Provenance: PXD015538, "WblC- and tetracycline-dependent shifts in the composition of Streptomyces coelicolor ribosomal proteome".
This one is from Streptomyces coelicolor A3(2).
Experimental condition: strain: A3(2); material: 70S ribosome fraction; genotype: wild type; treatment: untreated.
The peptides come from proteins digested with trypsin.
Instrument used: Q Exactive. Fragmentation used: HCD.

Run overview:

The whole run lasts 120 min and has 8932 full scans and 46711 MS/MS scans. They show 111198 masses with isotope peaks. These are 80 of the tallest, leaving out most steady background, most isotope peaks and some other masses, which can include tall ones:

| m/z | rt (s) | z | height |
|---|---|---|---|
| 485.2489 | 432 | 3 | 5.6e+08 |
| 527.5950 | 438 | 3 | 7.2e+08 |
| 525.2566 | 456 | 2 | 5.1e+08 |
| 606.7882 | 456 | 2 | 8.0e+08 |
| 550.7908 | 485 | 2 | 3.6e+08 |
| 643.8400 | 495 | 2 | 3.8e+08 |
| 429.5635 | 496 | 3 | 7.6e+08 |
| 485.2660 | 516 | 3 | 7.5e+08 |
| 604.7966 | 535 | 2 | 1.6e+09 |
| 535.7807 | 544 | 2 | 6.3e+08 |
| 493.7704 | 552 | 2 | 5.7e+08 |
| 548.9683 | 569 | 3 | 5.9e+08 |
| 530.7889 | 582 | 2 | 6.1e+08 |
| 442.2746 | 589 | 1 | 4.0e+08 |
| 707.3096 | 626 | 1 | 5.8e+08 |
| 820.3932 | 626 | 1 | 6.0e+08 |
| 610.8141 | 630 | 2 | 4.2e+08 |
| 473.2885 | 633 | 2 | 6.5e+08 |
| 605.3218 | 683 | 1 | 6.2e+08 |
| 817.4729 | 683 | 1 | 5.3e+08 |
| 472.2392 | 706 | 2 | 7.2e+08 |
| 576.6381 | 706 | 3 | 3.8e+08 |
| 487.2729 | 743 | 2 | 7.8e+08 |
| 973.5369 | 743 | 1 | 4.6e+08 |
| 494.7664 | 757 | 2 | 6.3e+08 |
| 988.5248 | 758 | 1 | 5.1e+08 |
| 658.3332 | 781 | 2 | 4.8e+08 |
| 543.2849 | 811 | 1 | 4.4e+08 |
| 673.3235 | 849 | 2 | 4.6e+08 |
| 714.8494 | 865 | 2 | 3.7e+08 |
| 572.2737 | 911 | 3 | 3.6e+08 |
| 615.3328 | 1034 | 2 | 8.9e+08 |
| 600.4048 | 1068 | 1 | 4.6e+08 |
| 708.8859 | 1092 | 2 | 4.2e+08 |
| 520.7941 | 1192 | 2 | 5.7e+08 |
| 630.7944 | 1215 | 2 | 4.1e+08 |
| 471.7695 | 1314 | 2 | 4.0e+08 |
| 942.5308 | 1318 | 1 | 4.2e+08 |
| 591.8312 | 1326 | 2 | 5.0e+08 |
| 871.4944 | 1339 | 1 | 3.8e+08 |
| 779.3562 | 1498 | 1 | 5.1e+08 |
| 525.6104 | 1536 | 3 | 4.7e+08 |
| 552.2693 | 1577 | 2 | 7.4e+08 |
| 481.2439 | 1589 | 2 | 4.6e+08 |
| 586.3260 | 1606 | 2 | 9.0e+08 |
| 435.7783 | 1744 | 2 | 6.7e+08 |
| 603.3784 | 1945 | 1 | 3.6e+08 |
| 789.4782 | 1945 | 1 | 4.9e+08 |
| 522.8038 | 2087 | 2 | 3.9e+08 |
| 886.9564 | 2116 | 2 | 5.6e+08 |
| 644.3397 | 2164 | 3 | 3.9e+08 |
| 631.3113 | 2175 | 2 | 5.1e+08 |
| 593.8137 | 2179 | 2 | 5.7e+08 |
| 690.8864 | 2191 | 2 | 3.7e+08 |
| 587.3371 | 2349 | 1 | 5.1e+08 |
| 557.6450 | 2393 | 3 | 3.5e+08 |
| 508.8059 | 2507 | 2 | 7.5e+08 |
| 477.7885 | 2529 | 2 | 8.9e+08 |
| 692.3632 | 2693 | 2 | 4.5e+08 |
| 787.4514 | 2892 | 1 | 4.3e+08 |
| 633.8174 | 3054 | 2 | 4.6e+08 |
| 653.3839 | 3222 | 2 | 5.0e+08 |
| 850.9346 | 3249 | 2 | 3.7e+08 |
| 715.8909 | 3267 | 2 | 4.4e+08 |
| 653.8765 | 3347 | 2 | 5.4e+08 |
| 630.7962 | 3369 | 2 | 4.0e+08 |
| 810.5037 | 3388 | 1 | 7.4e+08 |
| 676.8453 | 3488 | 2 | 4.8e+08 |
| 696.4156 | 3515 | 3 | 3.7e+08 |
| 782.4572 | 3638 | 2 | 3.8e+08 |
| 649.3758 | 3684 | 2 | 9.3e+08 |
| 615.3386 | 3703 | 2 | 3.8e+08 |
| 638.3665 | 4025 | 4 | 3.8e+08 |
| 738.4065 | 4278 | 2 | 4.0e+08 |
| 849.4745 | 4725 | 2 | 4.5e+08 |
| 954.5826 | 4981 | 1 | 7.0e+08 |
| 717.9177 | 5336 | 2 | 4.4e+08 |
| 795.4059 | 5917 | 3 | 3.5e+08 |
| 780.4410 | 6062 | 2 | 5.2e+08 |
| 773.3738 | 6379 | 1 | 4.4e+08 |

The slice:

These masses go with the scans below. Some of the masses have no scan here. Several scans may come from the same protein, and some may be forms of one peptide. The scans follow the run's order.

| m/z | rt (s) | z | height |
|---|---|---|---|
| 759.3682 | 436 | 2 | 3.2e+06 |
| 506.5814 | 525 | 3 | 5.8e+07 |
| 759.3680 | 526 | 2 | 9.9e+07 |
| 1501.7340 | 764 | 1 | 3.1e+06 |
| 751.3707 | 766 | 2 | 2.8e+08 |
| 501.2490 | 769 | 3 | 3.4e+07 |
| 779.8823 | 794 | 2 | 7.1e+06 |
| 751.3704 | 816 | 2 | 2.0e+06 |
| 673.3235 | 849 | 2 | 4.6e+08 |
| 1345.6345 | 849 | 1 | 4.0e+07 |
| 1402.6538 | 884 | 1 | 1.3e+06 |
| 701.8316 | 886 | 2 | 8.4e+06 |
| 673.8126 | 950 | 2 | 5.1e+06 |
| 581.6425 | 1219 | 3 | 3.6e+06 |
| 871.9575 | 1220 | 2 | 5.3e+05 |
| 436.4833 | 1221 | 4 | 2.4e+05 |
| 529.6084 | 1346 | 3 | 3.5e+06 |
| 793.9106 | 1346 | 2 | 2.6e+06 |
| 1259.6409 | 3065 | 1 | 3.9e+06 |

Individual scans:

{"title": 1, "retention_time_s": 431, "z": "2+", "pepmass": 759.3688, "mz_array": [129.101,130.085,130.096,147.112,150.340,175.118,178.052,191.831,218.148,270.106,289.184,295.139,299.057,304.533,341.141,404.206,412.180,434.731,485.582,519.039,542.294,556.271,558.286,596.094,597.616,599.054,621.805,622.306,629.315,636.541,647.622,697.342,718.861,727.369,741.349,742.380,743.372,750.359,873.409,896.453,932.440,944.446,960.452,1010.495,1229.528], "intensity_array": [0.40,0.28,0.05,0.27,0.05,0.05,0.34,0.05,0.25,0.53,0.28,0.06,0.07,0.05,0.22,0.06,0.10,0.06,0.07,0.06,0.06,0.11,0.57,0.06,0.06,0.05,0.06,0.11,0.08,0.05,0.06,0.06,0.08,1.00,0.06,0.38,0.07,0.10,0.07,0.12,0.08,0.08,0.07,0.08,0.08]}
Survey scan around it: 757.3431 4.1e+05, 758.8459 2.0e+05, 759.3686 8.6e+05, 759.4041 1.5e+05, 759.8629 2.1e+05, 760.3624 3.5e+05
Peptide: RLTGNAEM(ox)APGDAAK - very strong
Ion assignments: 147.112 (y1); 218.148 (y2); 289.184 (y3); 404.206 (y4); 558.286 (y6); 629.315 (y7); 542.294 (b5); 742.380 (b7); 960.452 (b9); 1229.528 (b12); 129.101 (y1-H2O); 130.085 (y1-NH3); 896.453 (b9-CH4SO); 727.369 (precursor-CH4SO++); 750.359 (precursor-H2O++); 270.106 (int(PGD)); 341.141 (int(APGD)); 412.180 (int(PGDAA))

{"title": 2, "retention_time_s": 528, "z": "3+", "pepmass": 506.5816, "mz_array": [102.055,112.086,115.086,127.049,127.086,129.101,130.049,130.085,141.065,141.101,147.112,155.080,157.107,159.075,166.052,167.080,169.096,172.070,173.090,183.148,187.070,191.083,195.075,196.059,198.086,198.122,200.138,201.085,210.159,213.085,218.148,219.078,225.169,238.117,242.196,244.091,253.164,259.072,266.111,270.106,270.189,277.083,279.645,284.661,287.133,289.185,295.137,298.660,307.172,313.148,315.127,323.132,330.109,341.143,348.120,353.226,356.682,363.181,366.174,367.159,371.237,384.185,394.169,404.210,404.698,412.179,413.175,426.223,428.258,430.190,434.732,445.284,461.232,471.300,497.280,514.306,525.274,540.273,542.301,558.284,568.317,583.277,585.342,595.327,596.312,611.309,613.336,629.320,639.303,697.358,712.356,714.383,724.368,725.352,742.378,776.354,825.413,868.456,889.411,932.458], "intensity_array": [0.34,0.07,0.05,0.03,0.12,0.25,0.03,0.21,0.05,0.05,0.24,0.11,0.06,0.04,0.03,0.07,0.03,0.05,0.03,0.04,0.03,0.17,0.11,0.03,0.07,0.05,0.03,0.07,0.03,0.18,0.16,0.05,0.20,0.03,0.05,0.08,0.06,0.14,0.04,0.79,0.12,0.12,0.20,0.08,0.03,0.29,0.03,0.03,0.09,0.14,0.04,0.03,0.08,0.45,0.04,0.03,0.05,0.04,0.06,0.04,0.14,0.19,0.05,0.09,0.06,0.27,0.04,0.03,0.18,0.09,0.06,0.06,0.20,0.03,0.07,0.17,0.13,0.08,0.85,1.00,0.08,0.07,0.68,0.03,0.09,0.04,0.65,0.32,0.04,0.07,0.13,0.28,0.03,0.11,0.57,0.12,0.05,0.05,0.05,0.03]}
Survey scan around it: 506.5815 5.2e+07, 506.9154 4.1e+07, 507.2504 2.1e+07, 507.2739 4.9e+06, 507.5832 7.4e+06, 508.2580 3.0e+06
The same neutral mass as scan 1, at another charge, but 2 min later. Recurring here: scan 1's b5, b7, y1, y2, y3, y4, y6 and y7.
Peptide: RLTGNAEM(ox)APGDAAK - very strong
Ion assignments: 147.112 (y1); 218.148 (y2); 289.185 (y3); 404.210 (y4); 461.232 (y5); 558.284 (y6); 279.645 (y6++); 629.320 (y7); 776.354 (y8); 270.189 (b2); 371.237 (b3); 428.258 (b4); 542.301 (b5); 613.336 (b6); 307.172 (b6++); 742.378 (b7); 889.411 (b8); 129.101 (y1-H2O); 130.085 (y1-NH3); 200.138 (y2-H2O); 540.273 (y6-H2O); 611.309 (y7-H2O); 712.356 (y8-CH4SO); 253.164 (b2-NH3); 127.086 (b2-NH3++); 353.226 (b3-H2O); 525.274 (b5-NH3); 595.327 (b6-H2O); 596.312 (b6-NH3); 298.660 (b6-NH3++); 724.368 (b7-H2O); 725.352 (b7-NH3); 363.181 (b7-NH3++); 825.413 (b8-CH4SO); 242.196 (a2); 514.306 (a5); 585.342 (a6); 714.383 (a7); 141.065 (int(TG-H2O)); 141.101 (int(AP-CO)); 155.080 (int(PG)); 159.075 (int(TG)); 169.096 (int(AP)); 172.070 (int(GN)); 173.090 (int(AE-CO)); 187.070 (int(DA)); 191.083 (int(M(ox)A-CO)); 201.085 (int(AE)); 219.078 (int(M(ox)A)); 244.091 (int(GDA)); 259.072 (int(EM(ox)-H2O)); 270.106 (int(PGD)); 277.083 (int(EM(ox))); 315.127 (int(NAE)); 330.109 (int(AEM(ox)-H2O)); 341.143 (int(APGD)); 348.120 (int(AEM(ox))); 412.179 (int(PGDAA)); 102.055 (Imm-E); 112.086 (Imm-R-NH3)

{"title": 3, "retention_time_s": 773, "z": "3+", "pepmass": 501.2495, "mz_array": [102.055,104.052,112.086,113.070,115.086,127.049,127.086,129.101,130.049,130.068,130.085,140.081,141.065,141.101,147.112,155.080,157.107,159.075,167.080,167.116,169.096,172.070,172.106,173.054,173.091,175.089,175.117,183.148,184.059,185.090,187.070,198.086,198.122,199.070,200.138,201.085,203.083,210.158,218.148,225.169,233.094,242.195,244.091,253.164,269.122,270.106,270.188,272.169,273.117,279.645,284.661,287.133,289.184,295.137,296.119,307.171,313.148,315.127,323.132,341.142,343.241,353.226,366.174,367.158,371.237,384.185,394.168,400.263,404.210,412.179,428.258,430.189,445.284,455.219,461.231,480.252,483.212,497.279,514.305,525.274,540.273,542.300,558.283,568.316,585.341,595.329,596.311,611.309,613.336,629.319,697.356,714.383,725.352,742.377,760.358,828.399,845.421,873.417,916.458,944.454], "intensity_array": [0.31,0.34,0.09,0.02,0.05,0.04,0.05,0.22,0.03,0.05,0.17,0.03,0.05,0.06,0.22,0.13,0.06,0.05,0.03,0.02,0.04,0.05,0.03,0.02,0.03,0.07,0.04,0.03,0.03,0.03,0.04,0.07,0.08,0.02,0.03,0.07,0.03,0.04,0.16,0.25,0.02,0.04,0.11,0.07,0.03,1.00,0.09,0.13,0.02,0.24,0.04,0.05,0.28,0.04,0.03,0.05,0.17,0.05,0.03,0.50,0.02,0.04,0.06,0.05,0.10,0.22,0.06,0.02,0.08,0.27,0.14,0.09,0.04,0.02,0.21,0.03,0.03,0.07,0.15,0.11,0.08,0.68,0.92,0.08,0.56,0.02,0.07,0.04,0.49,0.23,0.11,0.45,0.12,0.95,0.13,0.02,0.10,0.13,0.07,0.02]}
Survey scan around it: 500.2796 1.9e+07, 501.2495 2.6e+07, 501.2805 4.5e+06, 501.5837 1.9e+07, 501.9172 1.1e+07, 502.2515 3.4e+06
Relative to scan 2, this peptide measures about 16.00 Da lighter. Recurring here: that scan's y1, y2, y3, y4, y5, y6, y6++ and y7. Shifted by that mass: that scan's b8 to 873.417, y8 to 760.358.
Peptide: RLTGNAEMAPGDAAK - very strong
Ion assignments: 147.112 (y1); 218.148 (y2); 289.184 (y3); 404.210 (y4); 461.231 (y5); 558.283 (y6); 279.645 (y6++); 629.319 (y7); 760.358 (y8); 270.188 (b2); 371.237 (b3); 428.258 (b4); 542.300 (b5); 613.336 (b6); 307.171 (b6++); 742.377 (b7); 873.417 (b8); 944.454 (b9); 129.101 (y1-H2O); 130.085 (y1-NH3); 200.138 (y2-H2O); 540.273 (y6-H2O); 611.309 (y7-H2O); 253.164 (b2-NH3); 127.086 (b2-NH3++); 353.226 (b3-H2O); 525.274 (b5-NH3); 595.329 (b6-H2O); 596.311 (b6-NH3); 725.352 (b7-NH3); 242.195 (a2); 343.241 (a3); 400.263 (a4); 514.305 (a5); 585.341 (a6); 714.383 (a7); 845.421 (a8); 916.458 (a9); 141.065 (int(TG-H2O)); 141.101 (int(AP-CO)); 155.080 (int(PG)); 159.075 (int(TG)); 169.096 (int(AP)); 172.070 (int(GN)); 173.054 (int(GD)); 173.091 (int(AE-CO)); 175.089 (int(MA-CO)); 187.070 (int(DA)); 201.085 (int(AE)); 203.083 (int(MA)); 244.091 (int(GDA)); 270.106 (int(PGD)); 273.117 (int(TGN)); 315.127 (int(NAE)); 341.142 (int(APGD)); 412.179 (int(PGDAA)); 102.055 (Imm-E); 104.052 (Imm-M); 112.086 (Imm-R-NH3)

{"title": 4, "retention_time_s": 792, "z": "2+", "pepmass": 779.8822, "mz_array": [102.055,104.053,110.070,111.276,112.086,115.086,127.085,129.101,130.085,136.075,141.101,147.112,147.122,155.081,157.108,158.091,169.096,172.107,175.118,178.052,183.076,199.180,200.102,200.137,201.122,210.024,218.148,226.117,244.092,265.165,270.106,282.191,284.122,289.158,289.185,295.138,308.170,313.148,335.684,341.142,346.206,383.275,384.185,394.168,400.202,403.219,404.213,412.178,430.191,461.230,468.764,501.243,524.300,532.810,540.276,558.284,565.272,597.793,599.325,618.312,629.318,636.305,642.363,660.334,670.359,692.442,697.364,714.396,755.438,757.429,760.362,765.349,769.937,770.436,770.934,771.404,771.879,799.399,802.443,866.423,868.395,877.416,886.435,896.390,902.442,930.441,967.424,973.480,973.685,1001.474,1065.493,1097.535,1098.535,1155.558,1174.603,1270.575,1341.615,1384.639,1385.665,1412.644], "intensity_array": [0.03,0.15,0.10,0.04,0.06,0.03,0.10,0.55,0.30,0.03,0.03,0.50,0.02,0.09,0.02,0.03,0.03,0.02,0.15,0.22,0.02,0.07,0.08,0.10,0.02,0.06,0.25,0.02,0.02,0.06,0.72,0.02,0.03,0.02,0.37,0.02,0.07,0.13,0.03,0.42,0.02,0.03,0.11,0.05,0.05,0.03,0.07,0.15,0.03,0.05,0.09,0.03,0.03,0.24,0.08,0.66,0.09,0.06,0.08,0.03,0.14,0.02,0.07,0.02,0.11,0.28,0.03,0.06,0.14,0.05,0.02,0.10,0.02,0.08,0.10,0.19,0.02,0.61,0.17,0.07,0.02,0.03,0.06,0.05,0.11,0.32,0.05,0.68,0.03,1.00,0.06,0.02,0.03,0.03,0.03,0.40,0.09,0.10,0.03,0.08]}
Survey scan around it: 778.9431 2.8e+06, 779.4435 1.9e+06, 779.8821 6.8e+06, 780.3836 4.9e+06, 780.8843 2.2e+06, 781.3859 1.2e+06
Peptide: unknown

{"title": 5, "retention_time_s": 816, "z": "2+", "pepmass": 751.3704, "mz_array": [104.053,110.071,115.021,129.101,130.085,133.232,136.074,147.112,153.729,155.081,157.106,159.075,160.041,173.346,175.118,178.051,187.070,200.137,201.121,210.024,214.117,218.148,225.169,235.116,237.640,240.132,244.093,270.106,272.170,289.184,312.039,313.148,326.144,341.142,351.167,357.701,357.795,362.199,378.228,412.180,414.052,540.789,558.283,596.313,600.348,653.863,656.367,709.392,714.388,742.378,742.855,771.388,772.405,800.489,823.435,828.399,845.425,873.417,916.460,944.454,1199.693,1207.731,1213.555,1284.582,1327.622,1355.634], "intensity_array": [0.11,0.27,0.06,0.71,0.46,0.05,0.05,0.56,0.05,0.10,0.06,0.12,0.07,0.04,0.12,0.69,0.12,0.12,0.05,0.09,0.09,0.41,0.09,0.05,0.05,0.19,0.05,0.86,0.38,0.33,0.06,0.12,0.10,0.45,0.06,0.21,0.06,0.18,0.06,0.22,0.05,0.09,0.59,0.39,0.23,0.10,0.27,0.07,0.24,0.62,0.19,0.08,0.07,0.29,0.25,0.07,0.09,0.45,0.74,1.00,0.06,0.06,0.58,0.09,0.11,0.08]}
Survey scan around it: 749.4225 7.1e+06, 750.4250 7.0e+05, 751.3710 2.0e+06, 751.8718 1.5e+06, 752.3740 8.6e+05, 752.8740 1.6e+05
The same neutral mass as scan 3, at another charge. Recurring here: that scan's b7, b8, b9, y1, y2, y3 and y6.
Peptide: RLTGNAEMAPGDAAK - strong
Ion assignments: 147.112 (y1); 218.148 (y2); 289.184 (y3); 558.283 (y6); 742.378 (b7); 873.417 (b8); 944.454 (b9); 1213.555 (b12); 1284.582 (b13); 1355.634 (b14); 129.101 (y1-H2O); 130.085 (y1-NH3); 200.137 (y2-H2O); 201.121 (y2-NH3); 1327.622 (y14-H2O); 596.313 (b6-NH3); 714.388 (a7); 845.425 (a8); 916.460 (a9); 742.855 (precursor-NH3++); 155.081 (int(PG)); 159.075 (int(TG)); 187.070 (int(DA)); 244.093 (int(GDA)); 270.106 (int(PGD)); 341.142 (int(APGD)); 412.180 (int(PGDAA)); 104.053 (Imm-M)

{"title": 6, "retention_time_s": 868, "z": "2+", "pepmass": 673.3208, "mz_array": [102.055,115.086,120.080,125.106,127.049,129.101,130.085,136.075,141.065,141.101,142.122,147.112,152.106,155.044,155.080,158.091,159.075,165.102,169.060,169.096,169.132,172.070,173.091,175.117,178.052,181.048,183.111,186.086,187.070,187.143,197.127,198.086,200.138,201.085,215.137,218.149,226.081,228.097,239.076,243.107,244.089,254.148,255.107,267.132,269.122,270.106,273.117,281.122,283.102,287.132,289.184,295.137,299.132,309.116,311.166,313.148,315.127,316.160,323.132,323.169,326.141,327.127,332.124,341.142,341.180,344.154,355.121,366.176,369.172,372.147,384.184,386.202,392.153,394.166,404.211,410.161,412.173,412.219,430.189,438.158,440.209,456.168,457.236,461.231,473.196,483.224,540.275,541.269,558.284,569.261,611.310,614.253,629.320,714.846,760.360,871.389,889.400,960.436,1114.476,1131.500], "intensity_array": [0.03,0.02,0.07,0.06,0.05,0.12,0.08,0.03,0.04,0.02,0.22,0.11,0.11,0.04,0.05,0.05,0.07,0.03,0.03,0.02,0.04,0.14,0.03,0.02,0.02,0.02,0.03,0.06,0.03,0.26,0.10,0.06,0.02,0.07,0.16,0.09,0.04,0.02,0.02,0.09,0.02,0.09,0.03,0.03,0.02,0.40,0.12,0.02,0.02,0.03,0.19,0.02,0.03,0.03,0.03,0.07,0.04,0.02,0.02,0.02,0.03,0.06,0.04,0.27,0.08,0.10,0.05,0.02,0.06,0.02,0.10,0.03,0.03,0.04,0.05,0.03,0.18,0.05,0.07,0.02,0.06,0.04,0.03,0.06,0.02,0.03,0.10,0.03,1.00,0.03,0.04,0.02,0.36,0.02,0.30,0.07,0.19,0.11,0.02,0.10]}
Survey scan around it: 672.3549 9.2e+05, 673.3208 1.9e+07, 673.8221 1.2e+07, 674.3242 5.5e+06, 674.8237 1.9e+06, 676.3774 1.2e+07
Against scan 5, this peptide measures about 156.10 Da lighter. Shared peaks include that scan's y1, y2, y3 and y6.
Peptide: LTGNAEMAPGDAAK - very strong
Ion assignments: 147.112 (y1); 218.149 (y2); 289.184 (y3); 404.211 (y4); 461.231 (y5); 558.284 (y6); 629.320 (y7); 760.360 (y8); 889.400 (y9); 960.436 (y10); 1131.500 (y12); 215.137 (b2); 386.202 (b4); 457.236 (b5); 129.101 (y1-H2O); 130.085 (y1-NH3); 200.138 (y2-H2O); 540.275 (y6-H2O); 611.310 (y7-H2O); 871.389 (y9-H2O); 1114.476 (y12-NH3); 197.127 (b2-H2O); 254.148 (b3-H2O); 369.172 (b4-NH3); 440.209 (b5-NH3); 187.143 (a2); 141.065 (int(TG-H2O)); 141.101 (int(AP-CO)); 155.080 (int(PG)); 158.091 (int(NA-CO)); 159.075 (int(TG)); 169.096 (int(AP)); 172.070 (int(GN)); 173.091 (int(AE-CO)); 186.086 (int(NA)); 187.070 (int(DA)); 201.085 (int(AE)); 243.107 (int(GNA)); 244.089 (int(GDA)); 255.107 (int(TGN-H2O)); 270.106 (int(PGD)); 273.117 (int(TGN)); 315.127 (int(NAE)); 332.124 (int(AEM)); 341.142 (int(APGD)); 344.154 (int(TGNA)); 372.147 (int(GNAE)); 102.055 (Imm-E)

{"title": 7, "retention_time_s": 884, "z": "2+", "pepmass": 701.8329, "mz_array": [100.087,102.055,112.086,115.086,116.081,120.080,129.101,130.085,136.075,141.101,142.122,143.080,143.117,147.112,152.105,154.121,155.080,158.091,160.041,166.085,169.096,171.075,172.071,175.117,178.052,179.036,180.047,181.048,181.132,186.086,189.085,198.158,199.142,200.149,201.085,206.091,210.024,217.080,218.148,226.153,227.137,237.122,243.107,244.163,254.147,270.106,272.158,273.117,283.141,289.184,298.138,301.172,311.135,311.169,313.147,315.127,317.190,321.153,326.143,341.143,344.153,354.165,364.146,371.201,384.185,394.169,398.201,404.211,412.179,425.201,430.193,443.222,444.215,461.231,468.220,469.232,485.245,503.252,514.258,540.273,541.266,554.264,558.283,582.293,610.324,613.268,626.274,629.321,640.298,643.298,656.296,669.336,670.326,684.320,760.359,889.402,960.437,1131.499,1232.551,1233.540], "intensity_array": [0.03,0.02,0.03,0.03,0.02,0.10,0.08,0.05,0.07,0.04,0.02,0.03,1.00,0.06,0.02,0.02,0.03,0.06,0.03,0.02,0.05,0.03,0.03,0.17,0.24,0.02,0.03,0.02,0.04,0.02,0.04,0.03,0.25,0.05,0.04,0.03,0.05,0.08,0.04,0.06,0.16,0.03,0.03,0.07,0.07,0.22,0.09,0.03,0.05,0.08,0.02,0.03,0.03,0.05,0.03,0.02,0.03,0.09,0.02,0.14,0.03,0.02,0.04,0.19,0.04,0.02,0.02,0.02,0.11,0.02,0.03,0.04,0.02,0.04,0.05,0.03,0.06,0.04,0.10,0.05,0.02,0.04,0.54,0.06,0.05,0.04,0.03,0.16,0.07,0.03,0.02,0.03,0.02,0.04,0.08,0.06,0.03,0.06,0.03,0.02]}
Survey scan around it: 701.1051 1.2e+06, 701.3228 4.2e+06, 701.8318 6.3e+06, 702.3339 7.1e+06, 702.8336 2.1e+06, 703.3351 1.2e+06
Relative to scan 6, the neutral mass is about 57.02 Da heavier. Shared peaks include scan 6's y4, y5, y6, y7, y8, y9, y10 and y12. Shifted by that mass: that scan's b2 to 272.158, b4 to 443.222, b5 to 514.258.
Peptide: (cam)-LTGNAEMAPGDAAK - strong
Ion assignments: 147.112 (y1); 218.148 (y2); 289.184 (y3); 404.211 (y4); 461.231 (y5); 558.283 (y6); 629.321 (y7); 760.359 (y8); 889.402 (y9); 960.437 (y10); 1131.499 (y12); 1232.551 (y13); 272.158 (b2); 443.222 (b4); 514.258 (b5); 643.298 (b6); 129.101 (y1-H2O); 130.085 (y1-NH3); 540.273 (y6-H2O); 254.147 (b2-H2O); 311.169 (b3-H2O); 626.274 (b6-NH3); 143.117 (a1); 244.163 (a2); 115.086 (int(AA-CO)); 141.101 (int(AP-CO)); 143.080 (int(AA)); 155.080 (int(PG)); 158.091 (int(NA-CO)); 169.096 (int(AP)); 172.071 (int(GN)); 186.086 (int(NA)); 201.085 (int(AE)); 243.107 (int(GNA)); 270.106 (int(PGD)); 273.117 (int(TGN)); 315.127 (int(NAE)); 341.143 (int(APGD)); 344.153 (int(TGNA)); 412.179 (int(PGDAA)); 102.055 (Imm-E)

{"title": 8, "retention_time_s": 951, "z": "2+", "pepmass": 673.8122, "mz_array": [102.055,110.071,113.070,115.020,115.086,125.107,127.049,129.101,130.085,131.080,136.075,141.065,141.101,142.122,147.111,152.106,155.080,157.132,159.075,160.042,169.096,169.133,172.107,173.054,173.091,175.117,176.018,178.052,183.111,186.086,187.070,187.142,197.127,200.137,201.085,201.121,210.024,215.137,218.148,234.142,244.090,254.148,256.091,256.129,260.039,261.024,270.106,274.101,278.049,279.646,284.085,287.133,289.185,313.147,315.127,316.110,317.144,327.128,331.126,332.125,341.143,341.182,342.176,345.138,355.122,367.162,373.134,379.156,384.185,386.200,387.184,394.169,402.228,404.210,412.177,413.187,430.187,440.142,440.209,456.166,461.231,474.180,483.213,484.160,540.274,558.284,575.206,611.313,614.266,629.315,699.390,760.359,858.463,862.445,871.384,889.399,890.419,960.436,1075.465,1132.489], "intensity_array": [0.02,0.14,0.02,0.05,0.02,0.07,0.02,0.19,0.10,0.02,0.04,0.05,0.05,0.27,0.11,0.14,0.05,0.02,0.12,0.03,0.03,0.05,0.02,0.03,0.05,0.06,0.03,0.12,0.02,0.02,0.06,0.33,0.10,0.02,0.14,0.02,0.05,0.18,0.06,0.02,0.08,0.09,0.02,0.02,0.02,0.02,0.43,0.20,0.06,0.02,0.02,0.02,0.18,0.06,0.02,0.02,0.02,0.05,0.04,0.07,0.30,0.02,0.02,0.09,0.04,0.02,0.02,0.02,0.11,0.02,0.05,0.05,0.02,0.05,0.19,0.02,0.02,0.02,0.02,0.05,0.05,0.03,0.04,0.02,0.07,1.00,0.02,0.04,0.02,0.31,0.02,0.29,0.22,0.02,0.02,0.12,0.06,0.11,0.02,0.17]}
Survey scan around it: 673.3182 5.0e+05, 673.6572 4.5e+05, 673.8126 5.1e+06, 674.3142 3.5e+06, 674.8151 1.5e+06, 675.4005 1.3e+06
Relative to scan 6, the neutral mass is about 0.98 Da heavier. Shared peaks include that scan's y3, y4, y5, y6, y7, y8, y9 and y10. Moved by the same mass: scan 6's b4 to 387.184, y12 to 1132.489.
Peptide: LTGN(deam)AEMAPGDAAK - very strong
Ion assignments: 147.111 (y1); 218.148 (y2); 289.185 (y3); 404.210 (y4); 461.231 (y5); 558.284 (y6); 629.315 (y7); 760.359 (y8); 889.399 (y9); 960.436 (y10); 1075.465 (y11); 1132.489 (y12); 215.137 (b2); 387.184 (b4); 129.101 (y1-H2O); 130.085 (y1-NH3); 200.137 (y2-H2O); 201.121 (y2-NH3); 386.200 (y4-H2O); 540.274 (y6-H2O); 611.313 (y7-H2O); 871.384 (y9-H2O); 197.127 (b2-H2O); 254.148 (b3-H2O); 440.209 (b5-H2O); 187.142 (a2); 131.080 (int(TG-CO)); 141.065 (int(TG-H2O)); 141.101 (int(AP-CO)); 155.080 (int(PG)); 159.075 (int(TG)); 169.096 (int(AP)); 173.054 (int(GN(deam))); 173.091 (int(AE-CO)); 187.070 (int(N(deam)A)); 201.085 (int(AE)); 244.090 (int(GN(deam)A)); 256.091 (int(TGN(deam)-H2O)); 270.106 (int(PGD)); 274.101 (int(TGN(deam))); 315.127 (int(GDAA)); 316.110 (int(N(deam)AE)); 332.125 (int(AEM)); 341.143 (int(APGD)); 345.138 (int(TGN(deam)A)); 373.134 (int(GN(deam)AE)); 412.177 (int(PGDAA)); 102.055 (Imm-E)

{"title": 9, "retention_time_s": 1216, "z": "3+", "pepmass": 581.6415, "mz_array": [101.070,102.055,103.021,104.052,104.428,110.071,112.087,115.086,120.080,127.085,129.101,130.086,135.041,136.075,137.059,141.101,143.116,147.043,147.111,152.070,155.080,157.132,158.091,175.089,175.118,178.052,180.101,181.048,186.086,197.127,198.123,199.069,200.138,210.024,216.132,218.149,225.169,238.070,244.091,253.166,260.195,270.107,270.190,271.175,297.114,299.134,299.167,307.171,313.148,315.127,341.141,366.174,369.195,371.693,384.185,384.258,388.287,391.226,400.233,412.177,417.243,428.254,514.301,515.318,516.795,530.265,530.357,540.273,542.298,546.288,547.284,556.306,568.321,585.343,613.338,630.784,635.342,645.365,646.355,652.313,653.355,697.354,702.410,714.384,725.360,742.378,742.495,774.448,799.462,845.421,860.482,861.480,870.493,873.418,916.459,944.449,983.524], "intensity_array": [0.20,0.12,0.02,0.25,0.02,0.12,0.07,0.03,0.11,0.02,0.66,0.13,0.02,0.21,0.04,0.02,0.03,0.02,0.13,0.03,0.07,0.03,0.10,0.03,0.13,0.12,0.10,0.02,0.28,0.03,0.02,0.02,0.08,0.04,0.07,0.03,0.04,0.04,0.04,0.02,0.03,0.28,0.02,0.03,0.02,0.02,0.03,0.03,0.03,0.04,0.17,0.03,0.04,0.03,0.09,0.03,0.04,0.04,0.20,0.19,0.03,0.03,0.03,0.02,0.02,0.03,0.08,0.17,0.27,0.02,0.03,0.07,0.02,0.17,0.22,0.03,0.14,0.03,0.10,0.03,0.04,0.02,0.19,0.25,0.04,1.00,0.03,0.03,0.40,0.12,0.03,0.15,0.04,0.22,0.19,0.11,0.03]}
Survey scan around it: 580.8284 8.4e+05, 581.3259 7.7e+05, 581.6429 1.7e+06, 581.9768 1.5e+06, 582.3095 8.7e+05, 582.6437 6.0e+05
Against scan 3, this peptide measures about 241.18 Da heavier. Shared peaks include that scan's b4, b5, b6, b6++, b7, b8, b9 and y1. Moved by the same mass, divided by the ion's charge: scan 3's y3 to 530.357 (y5 here), y5 to 702.410 (y7 here), y6 to 799.462 (y8 here), y6++ to 400.233 (y8++ here), y7 to 870.493 (y9 here).
Peptide: RLTGNAEMAPGDAAKIK - very strong
Ion assignments: 147.111 (y1); 260.195 (y2); 388.287 (y3); 530.357 (y5); 702.410 (y7); 799.462 (y8); 400.233 (y8++); 870.493 (y9); 270.190 (b2); 428.254 (b4); 542.298 (b5); 613.338 (b6); 307.171 (b6++); 742.378 (b7); 371.693 (b7++); 873.418 (b8); 944.449 (b9); 129.101 (y1-H2O); 130.086 (y1-NH3); 391.226 (y8-H2O++); 983.524 (y10-H2O); 253.166 (b2-NH3); 127.085 (b2-NH3++); 725.360 (b7-NH3); 514.301 (a5); 585.343 (a6); 714.384 (a7); 845.421 (a8); 916.459 (a9); 244.091 (int(GDA)); 270.107 (int(PGD)); 271.175 (int(AAK)); 297.114 (int(NAE-H2O)); 315.127 (int(NAE)); 341.141 (int(APGD)); 384.258 (int(AAKI)); 412.177 (int(PGDAA)); 540.273 (int(PGDAAK)); 102.055 (Imm-E); 104.052 (Imm-M); 112.087 (Imm-R-NH3)

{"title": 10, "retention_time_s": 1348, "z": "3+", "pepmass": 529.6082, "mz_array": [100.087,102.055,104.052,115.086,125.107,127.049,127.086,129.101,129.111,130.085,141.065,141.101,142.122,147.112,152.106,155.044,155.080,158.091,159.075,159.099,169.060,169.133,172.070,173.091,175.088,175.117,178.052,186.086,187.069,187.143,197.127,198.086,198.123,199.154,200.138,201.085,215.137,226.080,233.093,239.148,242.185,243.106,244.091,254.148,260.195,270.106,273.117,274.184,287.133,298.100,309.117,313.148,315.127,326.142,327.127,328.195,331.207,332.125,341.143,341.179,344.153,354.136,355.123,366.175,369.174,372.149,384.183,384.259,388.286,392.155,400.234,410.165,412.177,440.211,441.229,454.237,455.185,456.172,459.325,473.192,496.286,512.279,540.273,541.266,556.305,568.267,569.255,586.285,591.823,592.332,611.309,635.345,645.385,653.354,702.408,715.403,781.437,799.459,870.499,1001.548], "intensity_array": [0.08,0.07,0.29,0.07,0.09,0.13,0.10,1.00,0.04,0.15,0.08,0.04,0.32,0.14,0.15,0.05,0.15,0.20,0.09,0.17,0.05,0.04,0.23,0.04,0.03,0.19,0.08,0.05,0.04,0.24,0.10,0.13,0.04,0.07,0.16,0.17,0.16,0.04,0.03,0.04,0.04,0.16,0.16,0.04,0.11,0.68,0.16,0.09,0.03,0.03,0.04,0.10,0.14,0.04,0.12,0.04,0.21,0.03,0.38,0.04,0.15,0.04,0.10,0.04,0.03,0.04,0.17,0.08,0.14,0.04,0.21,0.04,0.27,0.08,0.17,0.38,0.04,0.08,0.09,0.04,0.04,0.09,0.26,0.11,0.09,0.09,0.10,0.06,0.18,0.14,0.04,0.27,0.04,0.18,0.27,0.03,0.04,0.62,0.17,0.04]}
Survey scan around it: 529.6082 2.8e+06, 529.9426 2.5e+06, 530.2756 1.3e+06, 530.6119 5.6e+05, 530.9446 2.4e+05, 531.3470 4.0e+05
Compared with scan 9, this peptide measures about 156.10 Da lighter. Recurring here: scan 9's y1, y2, y3, y7, y8, y8++ and y9. Moved by the same mass: scan 9's b7 to 586.285 (b6 here).
Peptide: LTGNAEMAPGDAAKIK - very strong
Ion assignments: 147.112 (y1); 260.195 (y2); 388.286 (y3); 459.325 (y4); 645.385 (y6); 702.408 (y7); 799.459 (y8); 400.234 (y8++); 870.499 (y9); 1001.548 (y10); 215.137 (b2); 586.285 (b6); 129.101 (y1-H2O); 130.085 (y1-NH3); 242.185 (y2-H2O); 197.127 (b2-H2O); 254.148 (b3-H2O); 369.174 (b4-NH3); 440.211 (b5-NH3); 568.267 (b6-H2O); 569.255 (b6-NH3); 187.143 (a2); 243.106 (int(GNA)); 244.091 (int(GDA)); 270.106 (int(PGD)); 273.117 (int(TGN)); 315.127 (int(NAE)); 332.125 (int(AEM)); 341.143 (int(APGD)); 344.153 (int(TGNA)); 372.149 (int(GNAE)); 384.259 (int(AAKI)); 412.177 (int(PGDAA)); 540.273 (int(PGDAAK)); 102.055 (Imm-E); 104.052 (Imm-M)

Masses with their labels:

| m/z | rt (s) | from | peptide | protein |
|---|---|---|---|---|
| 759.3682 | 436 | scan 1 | RLTGNAEM(ox)APGDAAK | rpmI |
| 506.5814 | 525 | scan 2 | RLTGNAEM(ox)APGDAAK | rpmI |
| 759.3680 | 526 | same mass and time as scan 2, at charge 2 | RLTGNAEM(ox)APGDAAK | rpmI |
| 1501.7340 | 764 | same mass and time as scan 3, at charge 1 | RLTGNAEMAPGDAAK | rpmI |
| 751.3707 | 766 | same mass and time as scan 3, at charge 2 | RLTGNAEMAPGDAAK | rpmI |
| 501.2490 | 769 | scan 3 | RLTGNAEMAPGDAAK | rpmI |
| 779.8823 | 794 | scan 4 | unassigned | - |
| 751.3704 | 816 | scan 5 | RLTGNAEMAPGDAAK | rpmI |
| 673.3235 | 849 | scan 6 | LTGNAEMAPGDAAK | rpmI |
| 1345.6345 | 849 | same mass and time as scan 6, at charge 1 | LTGNAEMAPGDAAK | rpmI |
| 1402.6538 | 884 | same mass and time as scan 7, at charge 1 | (cam)-LTGNAEMAPGDAAK | rpmI |
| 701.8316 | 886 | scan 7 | (cam)-LTGNAEMAPGDAAK | rpmI |
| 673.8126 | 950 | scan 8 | LTGN(deam)AEMAPGDAAK | rpmI |
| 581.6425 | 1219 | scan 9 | RLTGNAEMAPGDAAKIK | rpmI |
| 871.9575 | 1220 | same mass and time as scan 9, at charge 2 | RLTGNAEMAPGDAAKIK | rpmI |
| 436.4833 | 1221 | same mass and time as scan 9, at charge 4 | RLTGNAEMAPGDAAKIK | rpmI |
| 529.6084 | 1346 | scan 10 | LTGNAEMAPGDAAKIK | rpmI |
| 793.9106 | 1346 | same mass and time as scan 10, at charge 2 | LTGNAEMAPGDAAKIK | rpmI |
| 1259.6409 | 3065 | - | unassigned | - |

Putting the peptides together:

- Scans 1, 2, 3, 5, 6, 7, 8, 9 and 10: 4 peptides of Large ribosomal subunit protein bL35 (rpmI, O88059). These scans cover residues 43-59 of its 64 residues.